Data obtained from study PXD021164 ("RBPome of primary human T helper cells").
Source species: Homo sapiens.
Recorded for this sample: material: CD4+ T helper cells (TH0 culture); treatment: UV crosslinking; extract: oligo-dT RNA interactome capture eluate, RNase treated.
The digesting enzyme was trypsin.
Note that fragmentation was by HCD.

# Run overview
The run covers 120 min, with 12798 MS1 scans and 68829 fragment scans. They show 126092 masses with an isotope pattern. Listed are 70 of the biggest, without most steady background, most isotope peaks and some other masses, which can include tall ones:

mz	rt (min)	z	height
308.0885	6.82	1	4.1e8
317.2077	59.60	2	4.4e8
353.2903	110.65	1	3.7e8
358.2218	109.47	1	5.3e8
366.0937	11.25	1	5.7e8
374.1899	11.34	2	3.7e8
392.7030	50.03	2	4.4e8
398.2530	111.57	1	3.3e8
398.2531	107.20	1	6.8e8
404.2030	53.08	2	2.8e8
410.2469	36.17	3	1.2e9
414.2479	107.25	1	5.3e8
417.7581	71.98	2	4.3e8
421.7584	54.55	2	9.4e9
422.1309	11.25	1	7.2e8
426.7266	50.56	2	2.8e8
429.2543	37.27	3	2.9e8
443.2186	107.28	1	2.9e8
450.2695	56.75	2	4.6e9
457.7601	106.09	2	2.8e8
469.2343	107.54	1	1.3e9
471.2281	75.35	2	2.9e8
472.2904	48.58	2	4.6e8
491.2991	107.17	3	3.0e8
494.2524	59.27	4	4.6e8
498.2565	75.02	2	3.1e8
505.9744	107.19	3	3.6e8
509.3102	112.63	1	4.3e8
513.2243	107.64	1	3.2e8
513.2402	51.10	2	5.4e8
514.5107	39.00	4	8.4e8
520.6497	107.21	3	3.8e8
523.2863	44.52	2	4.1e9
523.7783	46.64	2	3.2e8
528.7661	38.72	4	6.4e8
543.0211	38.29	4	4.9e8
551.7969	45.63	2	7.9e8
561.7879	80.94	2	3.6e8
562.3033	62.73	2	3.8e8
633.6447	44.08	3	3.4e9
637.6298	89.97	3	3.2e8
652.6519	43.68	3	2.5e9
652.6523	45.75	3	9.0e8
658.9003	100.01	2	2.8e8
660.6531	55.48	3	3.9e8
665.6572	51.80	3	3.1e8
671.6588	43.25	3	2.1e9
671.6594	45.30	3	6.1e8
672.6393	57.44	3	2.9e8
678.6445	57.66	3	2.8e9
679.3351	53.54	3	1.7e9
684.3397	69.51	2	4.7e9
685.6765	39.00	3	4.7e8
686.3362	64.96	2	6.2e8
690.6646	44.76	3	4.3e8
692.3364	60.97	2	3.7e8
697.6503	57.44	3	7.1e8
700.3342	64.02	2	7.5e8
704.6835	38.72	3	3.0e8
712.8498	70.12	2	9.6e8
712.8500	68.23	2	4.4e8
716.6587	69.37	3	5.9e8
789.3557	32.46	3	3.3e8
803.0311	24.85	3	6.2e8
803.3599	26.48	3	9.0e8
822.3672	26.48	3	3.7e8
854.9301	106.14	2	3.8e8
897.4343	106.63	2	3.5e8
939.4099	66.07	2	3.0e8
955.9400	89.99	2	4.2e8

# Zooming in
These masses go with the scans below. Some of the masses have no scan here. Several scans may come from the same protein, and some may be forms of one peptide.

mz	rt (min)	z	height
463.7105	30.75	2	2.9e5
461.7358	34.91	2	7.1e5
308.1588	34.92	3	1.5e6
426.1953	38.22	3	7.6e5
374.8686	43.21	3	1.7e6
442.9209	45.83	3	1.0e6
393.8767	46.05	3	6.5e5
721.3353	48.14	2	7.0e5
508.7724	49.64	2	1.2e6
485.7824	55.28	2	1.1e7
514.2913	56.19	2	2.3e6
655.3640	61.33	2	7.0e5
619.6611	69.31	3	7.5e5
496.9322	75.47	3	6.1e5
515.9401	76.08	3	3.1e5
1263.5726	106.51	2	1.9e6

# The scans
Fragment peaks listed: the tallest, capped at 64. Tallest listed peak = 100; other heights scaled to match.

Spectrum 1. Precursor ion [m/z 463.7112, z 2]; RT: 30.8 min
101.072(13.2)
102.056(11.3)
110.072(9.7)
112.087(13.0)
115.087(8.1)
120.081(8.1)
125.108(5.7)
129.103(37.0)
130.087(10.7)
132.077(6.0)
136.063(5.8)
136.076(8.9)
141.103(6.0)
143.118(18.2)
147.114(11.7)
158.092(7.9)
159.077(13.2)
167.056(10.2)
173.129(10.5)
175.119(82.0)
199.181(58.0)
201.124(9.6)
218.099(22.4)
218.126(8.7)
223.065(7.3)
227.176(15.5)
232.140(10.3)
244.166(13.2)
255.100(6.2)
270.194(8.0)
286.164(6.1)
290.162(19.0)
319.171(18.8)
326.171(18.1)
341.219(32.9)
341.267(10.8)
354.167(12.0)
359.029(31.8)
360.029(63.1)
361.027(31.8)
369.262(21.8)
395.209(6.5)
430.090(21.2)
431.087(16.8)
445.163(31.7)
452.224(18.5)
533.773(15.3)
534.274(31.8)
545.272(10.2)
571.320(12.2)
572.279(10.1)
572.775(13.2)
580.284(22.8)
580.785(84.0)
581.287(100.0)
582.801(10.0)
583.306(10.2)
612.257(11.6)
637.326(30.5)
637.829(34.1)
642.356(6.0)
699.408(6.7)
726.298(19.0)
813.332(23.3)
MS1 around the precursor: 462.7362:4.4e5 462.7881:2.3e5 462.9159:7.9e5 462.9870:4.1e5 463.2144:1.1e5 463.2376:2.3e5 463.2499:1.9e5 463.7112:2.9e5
Ranked matches:
1) LSNC[+57.0215]GYGR	very high, 99%
Fragment ions:
* 112.087 = imm. R-NH3
* 136.076 = imm. Y
* 158.092 = y1-NH3
* 173.129 = a2
* 175.119 = y1
* 201.124 = b2
* 232.140 = y2
* 452.224 = y4
* 612.257 = y5
* 726.298 = y6
* 813.332 = y7

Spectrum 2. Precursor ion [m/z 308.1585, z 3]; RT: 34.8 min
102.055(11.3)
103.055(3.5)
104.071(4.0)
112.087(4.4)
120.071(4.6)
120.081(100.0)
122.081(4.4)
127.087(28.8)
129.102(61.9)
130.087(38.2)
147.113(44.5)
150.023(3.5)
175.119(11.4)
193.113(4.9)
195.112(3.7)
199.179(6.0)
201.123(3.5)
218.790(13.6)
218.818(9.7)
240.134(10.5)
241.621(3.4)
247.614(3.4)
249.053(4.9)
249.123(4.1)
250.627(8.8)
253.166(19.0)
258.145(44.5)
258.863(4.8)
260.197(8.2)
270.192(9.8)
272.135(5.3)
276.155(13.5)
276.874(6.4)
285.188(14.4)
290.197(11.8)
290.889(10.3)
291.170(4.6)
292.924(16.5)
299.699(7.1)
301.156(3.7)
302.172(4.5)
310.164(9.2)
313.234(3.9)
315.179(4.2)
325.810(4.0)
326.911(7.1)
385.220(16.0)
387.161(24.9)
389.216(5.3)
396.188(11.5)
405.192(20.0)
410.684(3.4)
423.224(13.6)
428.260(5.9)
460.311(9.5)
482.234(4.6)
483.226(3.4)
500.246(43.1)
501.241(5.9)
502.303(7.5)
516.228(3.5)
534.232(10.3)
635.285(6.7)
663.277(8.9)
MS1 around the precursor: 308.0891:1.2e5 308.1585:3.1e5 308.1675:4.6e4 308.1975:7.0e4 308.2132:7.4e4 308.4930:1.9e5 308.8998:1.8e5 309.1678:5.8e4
Ranked matches:
1) LRDDFEK	very high, 99%
Fragment ions:
* 102.055 = imm. E
* 112.087 = imm. R-NH3
* 120.081 = imm. F
* 127.087 = b2-NH3 2+
* 129.102 = y1-H2O
* 130.087 = y1-NH3
* 147.113 = y1
* 193.113 = b3 2+
* 241.621 = b4-H2O 2+
* 250.627 = b4 2+
* 253.166 = b2-NH3
* 258.145 = y2-H2O
* 270.192 = b2
* 272.135 = RD internal
* 276.155 = y2
* 385.220 = b3
* 387.161 = RDD internal
* 396.188 = y6-H2O 2+
* 405.192 = y6 2+
* 423.224 = y3
* 482.234 = b4-H2O
* 500.246 = b4
* 534.232 = RDDF internal

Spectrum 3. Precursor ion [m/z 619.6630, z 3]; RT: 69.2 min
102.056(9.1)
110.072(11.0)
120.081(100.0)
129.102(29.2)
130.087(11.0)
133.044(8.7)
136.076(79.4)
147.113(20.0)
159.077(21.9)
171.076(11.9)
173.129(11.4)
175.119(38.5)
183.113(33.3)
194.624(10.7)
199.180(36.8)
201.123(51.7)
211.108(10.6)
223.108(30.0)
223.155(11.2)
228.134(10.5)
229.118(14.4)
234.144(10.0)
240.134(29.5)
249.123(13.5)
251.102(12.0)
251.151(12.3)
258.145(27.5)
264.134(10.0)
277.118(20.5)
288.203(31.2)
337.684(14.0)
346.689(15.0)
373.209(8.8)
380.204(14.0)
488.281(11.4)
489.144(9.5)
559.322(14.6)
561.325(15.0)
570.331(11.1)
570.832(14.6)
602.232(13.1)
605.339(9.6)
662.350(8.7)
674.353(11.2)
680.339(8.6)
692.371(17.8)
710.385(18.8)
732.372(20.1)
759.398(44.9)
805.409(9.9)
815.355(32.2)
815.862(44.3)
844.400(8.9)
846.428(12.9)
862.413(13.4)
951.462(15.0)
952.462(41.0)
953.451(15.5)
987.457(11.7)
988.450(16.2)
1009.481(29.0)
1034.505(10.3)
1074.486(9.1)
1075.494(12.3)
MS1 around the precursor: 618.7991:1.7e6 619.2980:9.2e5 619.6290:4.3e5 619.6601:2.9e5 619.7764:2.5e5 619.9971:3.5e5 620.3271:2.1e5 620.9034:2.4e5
Ranked matches:
1) HIISATSLSTSPTELGSR	high, 90%
Fragment ions:
* 102.056 = imm. E
* 110.072 = imm. H
* 175.119 = y1
* 223.155 = a2
* 251.151 = b2
* 346.689 = b7-H2O 2+
* 380.204 = y7 2+
* 605.339 = b6-H2O
* 662.350 = y6
* 692.371 = b7-H2O
* 710.385 = b7
* 759.398 = y7
* 846.428 = y8
* 1034.505 = y10

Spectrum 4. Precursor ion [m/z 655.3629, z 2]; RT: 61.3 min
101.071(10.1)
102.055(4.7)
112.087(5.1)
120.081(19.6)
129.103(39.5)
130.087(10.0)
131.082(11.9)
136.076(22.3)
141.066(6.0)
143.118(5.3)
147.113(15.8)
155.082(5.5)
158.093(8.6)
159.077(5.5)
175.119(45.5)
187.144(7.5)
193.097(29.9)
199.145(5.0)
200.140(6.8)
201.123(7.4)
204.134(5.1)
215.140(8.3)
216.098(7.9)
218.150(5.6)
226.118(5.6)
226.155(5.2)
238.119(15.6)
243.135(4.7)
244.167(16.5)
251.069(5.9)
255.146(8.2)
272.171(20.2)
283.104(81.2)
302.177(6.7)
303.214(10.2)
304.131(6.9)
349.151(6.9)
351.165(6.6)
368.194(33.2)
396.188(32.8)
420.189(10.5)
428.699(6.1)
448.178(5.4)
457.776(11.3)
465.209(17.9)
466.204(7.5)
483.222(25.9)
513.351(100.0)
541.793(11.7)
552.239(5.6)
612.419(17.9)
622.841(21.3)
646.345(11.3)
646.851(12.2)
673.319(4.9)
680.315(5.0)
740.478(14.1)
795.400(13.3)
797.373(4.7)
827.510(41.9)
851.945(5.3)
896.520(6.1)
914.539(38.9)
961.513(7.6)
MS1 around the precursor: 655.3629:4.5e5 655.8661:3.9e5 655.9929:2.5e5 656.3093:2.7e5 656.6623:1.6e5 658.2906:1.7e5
Ranked matches:
1) [-17.0265]-QGNLSSQVPLKR	very high, 99%
Fragment ions:
* 101.071 = imm. Q
* 112.087 = imm. R-NH3
* 141.066 = a2
* 158.093 = y1-NH3
* 175.119 = y1
* 201.123 = LS internal
* 216.098 = SQ internal
* 283.104 = b3
* 303.214 = y2
* 368.194 = a4
* 396.188 = b4
* 457.776 = y8 2+
* 465.209 = b5-H2O
* 483.222 = b5
* 513.351 = y4
* 552.239 = b6-H2O
* 612.419 = y5
* 646.851 = parent-NH3 2+
* 740.478 = y6
* 797.373 = b8
* 827.510 = y7
* 914.539 = y8

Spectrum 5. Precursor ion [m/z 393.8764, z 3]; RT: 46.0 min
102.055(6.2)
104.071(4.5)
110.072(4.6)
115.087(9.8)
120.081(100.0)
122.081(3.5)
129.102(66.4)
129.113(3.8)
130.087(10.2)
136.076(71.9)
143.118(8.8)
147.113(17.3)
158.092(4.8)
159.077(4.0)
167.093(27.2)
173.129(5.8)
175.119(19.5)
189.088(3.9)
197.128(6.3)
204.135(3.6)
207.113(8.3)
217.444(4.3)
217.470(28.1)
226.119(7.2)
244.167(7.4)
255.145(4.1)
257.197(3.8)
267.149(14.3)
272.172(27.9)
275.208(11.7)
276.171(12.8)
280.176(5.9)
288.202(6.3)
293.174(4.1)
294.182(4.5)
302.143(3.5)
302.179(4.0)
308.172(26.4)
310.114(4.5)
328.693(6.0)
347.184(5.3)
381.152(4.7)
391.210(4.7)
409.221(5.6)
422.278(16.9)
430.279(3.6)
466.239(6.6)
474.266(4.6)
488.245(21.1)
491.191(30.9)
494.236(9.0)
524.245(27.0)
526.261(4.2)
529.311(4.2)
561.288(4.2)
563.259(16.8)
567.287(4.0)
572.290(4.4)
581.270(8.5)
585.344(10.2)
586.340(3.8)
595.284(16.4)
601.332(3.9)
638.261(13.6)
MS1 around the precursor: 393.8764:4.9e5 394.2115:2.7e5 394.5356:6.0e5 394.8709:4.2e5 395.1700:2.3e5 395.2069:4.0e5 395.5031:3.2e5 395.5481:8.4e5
Ranked matches:
1) H[+57.0215]LTDAYFKK	low, 45%
2) [+57.0215]-HLTDAYFKK	very low, 25%
Fragment ions, taking the likeliest candidate:
* 110.072 = imm. H
* 120.081 = imm. F
* 129.102 = y1-H2O
* 130.087 = y1-NH3
* 136.076 = imm. Y
* 147.113 = y1
* 167.093 = a1
* 257.197 = y2-H2O
* 275.208 = y2
* 276.171 = FK internal
* 280.176 = a2
* 293.174 = y4 2+
* 308.172 = b2
* 328.693 = y5 2+
* 391.210 = b3-H2O
* 409.221 = b3
* 422.278 = y3
* 524.245 = b4
* 567.287 = a5
* 585.344 = y4
* 595.284 = b5

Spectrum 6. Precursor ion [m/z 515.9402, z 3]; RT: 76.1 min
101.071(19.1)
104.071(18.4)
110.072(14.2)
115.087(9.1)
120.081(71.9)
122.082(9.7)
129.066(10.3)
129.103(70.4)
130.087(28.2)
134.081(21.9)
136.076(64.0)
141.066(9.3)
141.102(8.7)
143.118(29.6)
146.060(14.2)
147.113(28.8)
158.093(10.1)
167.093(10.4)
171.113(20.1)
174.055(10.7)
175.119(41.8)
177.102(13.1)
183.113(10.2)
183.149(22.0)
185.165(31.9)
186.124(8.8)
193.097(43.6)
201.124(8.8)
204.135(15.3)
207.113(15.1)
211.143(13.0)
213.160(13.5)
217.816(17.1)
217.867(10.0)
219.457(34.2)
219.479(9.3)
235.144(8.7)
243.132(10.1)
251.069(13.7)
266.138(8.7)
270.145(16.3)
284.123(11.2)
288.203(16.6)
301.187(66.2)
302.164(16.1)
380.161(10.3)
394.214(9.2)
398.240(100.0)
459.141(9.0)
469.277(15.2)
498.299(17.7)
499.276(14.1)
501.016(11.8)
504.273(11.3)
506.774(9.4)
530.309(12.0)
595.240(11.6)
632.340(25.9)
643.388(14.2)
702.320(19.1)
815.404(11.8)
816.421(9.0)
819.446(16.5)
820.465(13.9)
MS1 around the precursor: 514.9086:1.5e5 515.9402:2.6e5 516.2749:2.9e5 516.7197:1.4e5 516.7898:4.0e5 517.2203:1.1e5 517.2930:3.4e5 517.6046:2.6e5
Ranked matches:
1) [+57.0215]-SGKWEGLVYAPPGK	low, 55%
2) SGKWE[+57.0215]GLVYAPPGK	very low, 15%
Fragment ions, taking the likeliest candidate:
* 129.103 = y1-H2O
* 130.087 = y1-NH3
* 136.076 = imm. Y
* 147.113 = y1
* 186.124 = y2-H2O
* 204.135 = y2
* 235.144 = y5 2+
* 301.187 = y3
* 398.240 = y4
* 469.277 = y5
* 506.774 = y10-H2O 2+
* 632.340 = y6
* 702.320 = b6
* 815.404 = b7

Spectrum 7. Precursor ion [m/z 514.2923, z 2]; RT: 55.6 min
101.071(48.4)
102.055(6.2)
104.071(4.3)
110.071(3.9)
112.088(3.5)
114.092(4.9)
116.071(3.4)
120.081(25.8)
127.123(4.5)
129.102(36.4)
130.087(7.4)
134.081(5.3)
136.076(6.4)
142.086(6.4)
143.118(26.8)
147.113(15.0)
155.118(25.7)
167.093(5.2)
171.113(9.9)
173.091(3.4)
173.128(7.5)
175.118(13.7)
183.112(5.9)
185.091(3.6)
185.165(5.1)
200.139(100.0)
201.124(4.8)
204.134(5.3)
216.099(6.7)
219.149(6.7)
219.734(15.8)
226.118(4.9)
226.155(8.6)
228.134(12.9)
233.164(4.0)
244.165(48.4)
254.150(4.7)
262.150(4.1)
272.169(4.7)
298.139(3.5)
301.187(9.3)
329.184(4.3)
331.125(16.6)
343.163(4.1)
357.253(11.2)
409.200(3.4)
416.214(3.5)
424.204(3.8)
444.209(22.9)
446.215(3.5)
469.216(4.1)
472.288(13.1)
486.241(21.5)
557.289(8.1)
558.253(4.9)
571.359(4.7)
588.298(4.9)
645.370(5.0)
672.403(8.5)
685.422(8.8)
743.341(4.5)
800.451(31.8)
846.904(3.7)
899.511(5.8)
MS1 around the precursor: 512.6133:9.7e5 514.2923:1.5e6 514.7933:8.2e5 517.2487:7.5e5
Ranked matches:
1) [+57.0215]-AVDSQILPK	high, 85%
Fragment ions:
* 101.071 = a1
* 129.102 = y1-H2O
* 130.087 = y1-NH3
* 147.113 = y1
* 200.139 = a2
* 216.099 = SQ internal
* 226.155 = y2-H2O
* 228.134 = b2
* 244.165 = y2
* 329.184 = SQI internal
* 331.125 = DSQ internal
* 343.163 = b3
* 357.253 = y3
* 444.209 = DSQI internal
* 558.253 = b5
* 685.422 = y6
* 800.451 = y7
* 899.511 = y8

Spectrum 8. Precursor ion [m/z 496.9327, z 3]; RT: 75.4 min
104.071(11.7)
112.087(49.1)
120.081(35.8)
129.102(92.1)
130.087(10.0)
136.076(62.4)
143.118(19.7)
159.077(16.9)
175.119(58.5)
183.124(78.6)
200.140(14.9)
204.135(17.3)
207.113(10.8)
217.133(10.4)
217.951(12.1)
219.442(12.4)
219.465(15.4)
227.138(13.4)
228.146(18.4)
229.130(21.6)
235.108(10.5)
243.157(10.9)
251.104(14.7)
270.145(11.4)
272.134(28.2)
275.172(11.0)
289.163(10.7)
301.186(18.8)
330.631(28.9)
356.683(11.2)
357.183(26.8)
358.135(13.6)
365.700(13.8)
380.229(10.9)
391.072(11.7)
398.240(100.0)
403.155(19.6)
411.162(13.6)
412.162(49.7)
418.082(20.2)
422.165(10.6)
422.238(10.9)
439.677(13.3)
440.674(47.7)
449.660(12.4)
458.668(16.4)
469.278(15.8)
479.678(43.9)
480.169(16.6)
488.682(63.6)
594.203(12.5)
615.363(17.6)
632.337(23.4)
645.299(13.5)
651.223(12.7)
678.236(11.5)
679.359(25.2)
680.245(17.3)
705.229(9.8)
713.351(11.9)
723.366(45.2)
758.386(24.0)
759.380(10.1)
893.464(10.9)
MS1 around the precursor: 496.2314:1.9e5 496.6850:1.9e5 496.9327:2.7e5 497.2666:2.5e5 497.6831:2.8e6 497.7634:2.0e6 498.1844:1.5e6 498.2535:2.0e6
Ranked matches:
1) SGKWEGLVYAPPGK	very high, 99%
Fragment ions:
* 129.102 = y1-H2O
* 130.087 = y1-NH3
* 136.076 = imm. Y
* 204.135 = y2
* 301.186 = y3
* 380.229 = y4-H2O
* 398.240 = y4
* 469.278 = y5
* 632.337 = y6
* 645.299 = b6
* 758.386 = b7

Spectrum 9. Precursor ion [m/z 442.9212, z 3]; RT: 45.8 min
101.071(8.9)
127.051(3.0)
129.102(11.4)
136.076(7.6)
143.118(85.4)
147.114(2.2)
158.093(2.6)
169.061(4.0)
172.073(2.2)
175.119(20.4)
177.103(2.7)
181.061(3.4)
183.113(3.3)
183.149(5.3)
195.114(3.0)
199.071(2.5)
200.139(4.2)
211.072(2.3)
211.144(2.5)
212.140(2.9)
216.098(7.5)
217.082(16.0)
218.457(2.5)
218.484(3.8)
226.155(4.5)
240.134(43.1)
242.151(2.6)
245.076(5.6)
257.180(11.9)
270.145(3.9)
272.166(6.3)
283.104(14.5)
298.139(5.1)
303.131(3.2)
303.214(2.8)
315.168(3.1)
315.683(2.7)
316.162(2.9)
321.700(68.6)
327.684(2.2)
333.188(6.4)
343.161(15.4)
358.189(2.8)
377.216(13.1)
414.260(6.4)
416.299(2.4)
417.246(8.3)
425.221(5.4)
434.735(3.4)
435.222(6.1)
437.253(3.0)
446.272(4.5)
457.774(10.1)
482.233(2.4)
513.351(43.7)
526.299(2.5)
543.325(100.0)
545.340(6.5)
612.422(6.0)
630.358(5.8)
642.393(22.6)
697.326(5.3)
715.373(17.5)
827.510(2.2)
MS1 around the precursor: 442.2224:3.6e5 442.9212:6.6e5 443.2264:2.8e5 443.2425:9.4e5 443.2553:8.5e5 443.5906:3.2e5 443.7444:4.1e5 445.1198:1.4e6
Compared with scan 4, this peptide measures about 17.03 Da heavier. Recurring here: scan 4's y1, y2, y4, y5, y7 and y8 2+.
Ranked matches:
1) QGNLSSQVPLKR	very high, 99%
Fragment ions:
* 101.071 = a1
* 158.093 = a2
* 169.061 = b2-NH3
* 175.119 = y1
* 200.139 = y3-NH3 2+
* 257.180 = y4 2+
* 283.104 = b3-NH3
* 303.131 = SSQ internal
* 303.214 = y2
* 315.168 = NLS internal
* 414.260 = y7 2+
* 416.299 = y3
* 457.774 = y8 2+
* 482.233 = b5-H2O
* 513.351 = y4
* 612.422 = y5
* 697.326 = b7-H2O
* 827.510 = y7

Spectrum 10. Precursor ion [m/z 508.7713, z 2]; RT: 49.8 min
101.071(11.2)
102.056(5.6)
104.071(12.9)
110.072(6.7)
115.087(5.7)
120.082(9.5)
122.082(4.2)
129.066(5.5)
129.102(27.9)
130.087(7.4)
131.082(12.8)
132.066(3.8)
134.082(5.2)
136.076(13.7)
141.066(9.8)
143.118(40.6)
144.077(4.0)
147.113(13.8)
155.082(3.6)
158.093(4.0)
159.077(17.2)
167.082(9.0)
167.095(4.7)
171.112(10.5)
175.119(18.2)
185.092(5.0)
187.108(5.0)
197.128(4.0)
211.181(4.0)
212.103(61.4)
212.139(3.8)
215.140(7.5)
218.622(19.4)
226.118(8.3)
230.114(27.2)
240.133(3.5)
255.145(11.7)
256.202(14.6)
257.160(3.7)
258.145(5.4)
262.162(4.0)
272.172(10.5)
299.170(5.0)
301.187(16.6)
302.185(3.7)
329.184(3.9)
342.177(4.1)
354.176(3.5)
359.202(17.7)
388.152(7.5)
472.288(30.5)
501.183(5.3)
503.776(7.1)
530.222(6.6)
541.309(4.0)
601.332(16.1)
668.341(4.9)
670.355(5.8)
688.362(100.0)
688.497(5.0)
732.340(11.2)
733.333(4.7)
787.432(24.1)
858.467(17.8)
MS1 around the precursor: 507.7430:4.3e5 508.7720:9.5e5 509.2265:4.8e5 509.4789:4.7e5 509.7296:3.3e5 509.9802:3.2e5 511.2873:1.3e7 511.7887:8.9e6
Ranked matches:
1) ASAVSELSPR	very high, 99%
Fragment ions:
* 102.056 = imm. E
* 131.082 = a2
* 141.066 = b2-H2O
* 143.118 = AV-CO internal
* 158.093 = y1-NH3
* 159.077 = b2
* 167.082 = SP-H2O internal
* 171.112 = AV internal
* 175.119 = y1
* 185.092 = SP internal
* 187.108 = VS internal
* 212.103 = b3-H2O
* 230.114 = b3
* 240.133 = SAV-H2O internal
* 255.145 = y2-NH3
* 258.145 = SAV internal
* 272.172 = y2
* 301.187 = a4
* 329.184 = b4
* 342.177 = y3-NH3
* 359.202 = y3
* 472.288 = y4
* 601.332 = y5
* 670.355 = y6-H2O
* 688.362 = y6
* 787.432 = y7
* 858.467 = y8

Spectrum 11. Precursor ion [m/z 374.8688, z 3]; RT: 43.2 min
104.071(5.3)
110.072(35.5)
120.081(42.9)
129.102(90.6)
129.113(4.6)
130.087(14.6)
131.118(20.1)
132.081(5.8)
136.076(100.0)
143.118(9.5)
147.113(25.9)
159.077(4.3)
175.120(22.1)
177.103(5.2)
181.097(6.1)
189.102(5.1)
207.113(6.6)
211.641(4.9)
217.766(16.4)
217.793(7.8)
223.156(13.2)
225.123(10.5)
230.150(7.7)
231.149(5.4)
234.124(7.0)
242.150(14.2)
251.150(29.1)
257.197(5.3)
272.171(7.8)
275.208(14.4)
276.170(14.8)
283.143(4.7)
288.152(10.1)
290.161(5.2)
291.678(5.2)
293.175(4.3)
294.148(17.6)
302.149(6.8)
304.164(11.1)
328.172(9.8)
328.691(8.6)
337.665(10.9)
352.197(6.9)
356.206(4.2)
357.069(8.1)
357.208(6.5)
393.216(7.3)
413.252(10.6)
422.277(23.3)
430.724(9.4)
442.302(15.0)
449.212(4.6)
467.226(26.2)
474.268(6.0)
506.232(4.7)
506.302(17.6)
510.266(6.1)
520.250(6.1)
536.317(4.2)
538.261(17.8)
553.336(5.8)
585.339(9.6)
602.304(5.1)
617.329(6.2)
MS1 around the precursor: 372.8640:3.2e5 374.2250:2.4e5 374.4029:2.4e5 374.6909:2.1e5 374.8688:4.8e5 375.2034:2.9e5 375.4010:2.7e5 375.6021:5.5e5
Ranked matches:
1) HLTDAYFKK	very high, 99%
Fragment ions:
* 110.072 = imm. H
* 120.081 = imm. F
* 129.102 = y1-H2O
* 130.087 = y1-NH3
* 136.076 = imm. Y
* 147.113 = y1
* 211.641 = y3 2+
* 223.156 = a2
* 251.150 = b2
* 257.197 = y2-H2O
* 275.208 = y2
* 276.170 = FK internal
* 293.175 = y4 2+
* 328.691 = y5 2+
* 352.197 = b3
* 422.277 = y3
* 449.212 = b4-H2O
* 467.226 = b4
* 510.266 = a5
* 520.250 = b5-H2O
* 538.261 = b5
* 585.339 = y4

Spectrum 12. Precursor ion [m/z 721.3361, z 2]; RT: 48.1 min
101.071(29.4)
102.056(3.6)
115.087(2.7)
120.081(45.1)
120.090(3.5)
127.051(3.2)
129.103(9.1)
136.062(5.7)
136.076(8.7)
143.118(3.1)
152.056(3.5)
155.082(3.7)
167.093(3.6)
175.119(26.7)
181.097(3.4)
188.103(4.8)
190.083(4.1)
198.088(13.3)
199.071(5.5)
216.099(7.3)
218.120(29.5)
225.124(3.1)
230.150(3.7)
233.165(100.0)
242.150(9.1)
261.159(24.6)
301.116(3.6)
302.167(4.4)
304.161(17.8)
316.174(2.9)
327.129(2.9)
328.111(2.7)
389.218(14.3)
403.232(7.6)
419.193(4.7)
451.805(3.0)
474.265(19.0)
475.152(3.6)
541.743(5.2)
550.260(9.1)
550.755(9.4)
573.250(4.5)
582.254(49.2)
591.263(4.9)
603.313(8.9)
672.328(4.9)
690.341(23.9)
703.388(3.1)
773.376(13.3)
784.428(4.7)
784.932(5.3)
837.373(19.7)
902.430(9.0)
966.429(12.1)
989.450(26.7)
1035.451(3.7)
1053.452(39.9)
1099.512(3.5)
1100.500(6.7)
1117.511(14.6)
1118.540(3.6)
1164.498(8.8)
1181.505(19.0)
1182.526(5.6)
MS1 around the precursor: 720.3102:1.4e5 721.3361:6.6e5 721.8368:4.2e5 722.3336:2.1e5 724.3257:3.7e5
Ranked matches:
1) FIQSEM[+15.9949]SEAVER	very high, 99%
Fragment ions:
* 101.071 = imm. Q
* 102.056 = imm. E
* 120.081 = imm. F
* 175.119 = y1
* 188.103 = QS-CO internal
* 198.088 = QS-H2O internal
* 216.099 = QS internal
* 233.165 = a2
* 242.150 = IQ internal
* 261.159 = b2
* 304.161 = y2
* 389.218 = b3
* 403.232 = y3
* 419.193 = y7 2+
* 474.265 = y4
* 582.254 = y10-H2O 2+
* 591.263 = y10 2+
* 603.313 = y5
* 672.328 = y6-H2O
* 690.341 = y6
* 773.376 = y7-CH4SO
* 837.373 = y7
* 966.429 = y8
* 989.450 = y9-CH4SO
* 1035.451 = y9-H2O
* 1053.452 = y9
* 1117.511 = y10-CH4SO
* 1164.498 = y10-NH3
* 1181.505 = y10

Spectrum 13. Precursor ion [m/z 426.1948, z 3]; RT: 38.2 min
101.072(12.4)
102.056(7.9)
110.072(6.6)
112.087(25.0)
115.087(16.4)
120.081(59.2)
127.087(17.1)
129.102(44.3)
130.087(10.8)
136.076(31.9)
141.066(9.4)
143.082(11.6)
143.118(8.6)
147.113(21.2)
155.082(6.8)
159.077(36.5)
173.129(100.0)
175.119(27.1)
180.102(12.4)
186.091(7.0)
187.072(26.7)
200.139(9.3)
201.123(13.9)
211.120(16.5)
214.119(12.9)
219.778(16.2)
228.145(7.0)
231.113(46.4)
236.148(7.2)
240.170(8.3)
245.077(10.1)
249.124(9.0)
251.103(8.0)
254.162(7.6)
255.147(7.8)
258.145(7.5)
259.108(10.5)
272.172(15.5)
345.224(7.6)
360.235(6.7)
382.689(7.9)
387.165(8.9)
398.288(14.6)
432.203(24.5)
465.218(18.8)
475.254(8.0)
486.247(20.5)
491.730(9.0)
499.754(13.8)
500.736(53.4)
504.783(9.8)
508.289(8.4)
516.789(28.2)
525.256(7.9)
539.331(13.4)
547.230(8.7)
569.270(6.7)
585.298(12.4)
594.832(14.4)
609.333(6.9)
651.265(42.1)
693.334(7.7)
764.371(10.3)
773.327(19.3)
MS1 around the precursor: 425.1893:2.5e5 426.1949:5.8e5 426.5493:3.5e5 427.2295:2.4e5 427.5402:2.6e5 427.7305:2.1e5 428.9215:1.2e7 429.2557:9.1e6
Ranked matches:
1) EFARPEDC[+57.0215]PR	very high, 99%
Fragment ions:
* 102.056 = a1
* 112.087 = imm. R-NH3
* 120.081 = imm. F
* 175.119 = y1
* 249.124 = a2
* 254.162 = y2-H2O
* 255.147 = y2-NH3
* 259.108 = b2-H2O
* 272.172 = y2
* 387.165 = y6 2+
* 432.203 = y3
* 465.218 = y7 2+
* 486.247 = b4-H2O
* 491.730 = y8-H2O 2+
* 500.736 = y8 2+
* 547.230 = y4
* 773.327 = y6

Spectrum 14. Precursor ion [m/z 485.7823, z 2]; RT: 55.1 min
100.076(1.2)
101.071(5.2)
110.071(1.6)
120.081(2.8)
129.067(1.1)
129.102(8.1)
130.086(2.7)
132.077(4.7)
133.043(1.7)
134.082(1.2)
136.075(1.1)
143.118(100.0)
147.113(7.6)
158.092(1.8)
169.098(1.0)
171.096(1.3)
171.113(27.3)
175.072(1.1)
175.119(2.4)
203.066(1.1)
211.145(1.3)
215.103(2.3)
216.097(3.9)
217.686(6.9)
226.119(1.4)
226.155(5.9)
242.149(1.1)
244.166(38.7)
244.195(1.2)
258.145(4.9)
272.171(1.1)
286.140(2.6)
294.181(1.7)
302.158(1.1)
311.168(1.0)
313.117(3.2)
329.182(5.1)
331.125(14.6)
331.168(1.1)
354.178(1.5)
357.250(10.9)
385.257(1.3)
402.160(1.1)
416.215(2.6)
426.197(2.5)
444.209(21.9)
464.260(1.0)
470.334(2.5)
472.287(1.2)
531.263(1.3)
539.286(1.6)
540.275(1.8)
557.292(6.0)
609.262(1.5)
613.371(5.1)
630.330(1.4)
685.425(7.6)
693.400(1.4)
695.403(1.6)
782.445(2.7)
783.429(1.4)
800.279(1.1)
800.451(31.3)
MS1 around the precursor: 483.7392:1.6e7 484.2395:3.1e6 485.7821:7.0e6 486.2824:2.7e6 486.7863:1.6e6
Compared with scan 7, the neutral mass is about 57.02 Da lighter. The peaks in common include scan 7's y1, y2, y3, y6 and y7. Shifted by that mass: that scan's b2 to 171.113, b3 to 286.140.
Ranked matches:
1) AVDSQILPK	very high, 99%
Fragment ions:
* 101.071 = imm. Q
* 129.102 = y1-H2O
* 130.086 = y1-NH3
* 143.118 = a2
* 147.113 = y1
* 171.113 = b2
* 175.072 = DS-CO internal
* 203.066 = DS internal
* 211.145 = LP internal
* 215.103 = VD internal
* 216.097 = SQ internal
* 226.155 = y2-H2O
* 242.149 = QI internal
* 244.166 = y2
* 258.145 = a3
* 286.140 = b3
* 313.117 = DSQ-H2O internal
* 329.182 = SQI internal
* 331.125 = DSQ internal
* 357.250 = y3
* 444.209 = DSQI internal
* 470.334 = y4
* 685.425 = y6
* 782.445 = y7-H2O
* 783.429 = y7-NH3
* 800.451 = y7

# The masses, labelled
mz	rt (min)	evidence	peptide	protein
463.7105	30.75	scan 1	LSNC[+57.0215]GYGR	PRRC2B
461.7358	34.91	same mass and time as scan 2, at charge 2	LRDDFEK	THRAP3
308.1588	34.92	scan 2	LRDDFEK	THRAP3
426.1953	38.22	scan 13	EFARPEDC[+57.0215]PR	PRRC2B
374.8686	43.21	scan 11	HLTDAYFKK	RPL6
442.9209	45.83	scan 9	QGNLSSQVPLKR	PRKDC
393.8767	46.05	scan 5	H[+57.0215]LTDAYFKK (only a guess)	RPL6, if the peptide is right
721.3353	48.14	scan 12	FIQSEM[+15.9949]SEAVER	PRRC2B
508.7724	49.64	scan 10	ASAVSELSPR	THRAP3
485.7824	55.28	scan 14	AVDSQILPK	RPL6
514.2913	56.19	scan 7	[+57.0215]-AVDSQILPK	RPL6
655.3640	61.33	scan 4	[-17.0265]-QGNLSSQVPLKR	PRKDC
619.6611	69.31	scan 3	HIISATSLSTSPTELGSR	PRRC2B
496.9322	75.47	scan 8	SGKWEGLVYAPPGK	THRAP3
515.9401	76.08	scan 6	[+57.0215]-SGKWEGLVYAPPGK (uncertain)	THRAP3, if the peptide is right
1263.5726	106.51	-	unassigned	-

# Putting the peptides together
- Scans 1, 3, 12 and 13: 4 peptides of Protein PRRC2B (PRRC2B, Q5JSZ5). These scans cover residues 216-233, 494-505, 1114-1123 and 1209-1216 of its 2229 residues.
- Scans 2, 8 and 10: 3 peptides of Thyroid hormone receptor-associated protein 3 (THRAP3, Q9Y2W1). These scans cover residues 236-245, 414-420 and 468-481 of its 955 residues. Scan 6 may belong here too.
- Scans 7, 11 and 14: 2 peptides of Large ribosomal subunit protein eL6 (RPL6, Q02878). These scans cover residues 211-219 and 252-260 of its 288 residues. Scan 5 may belong here too.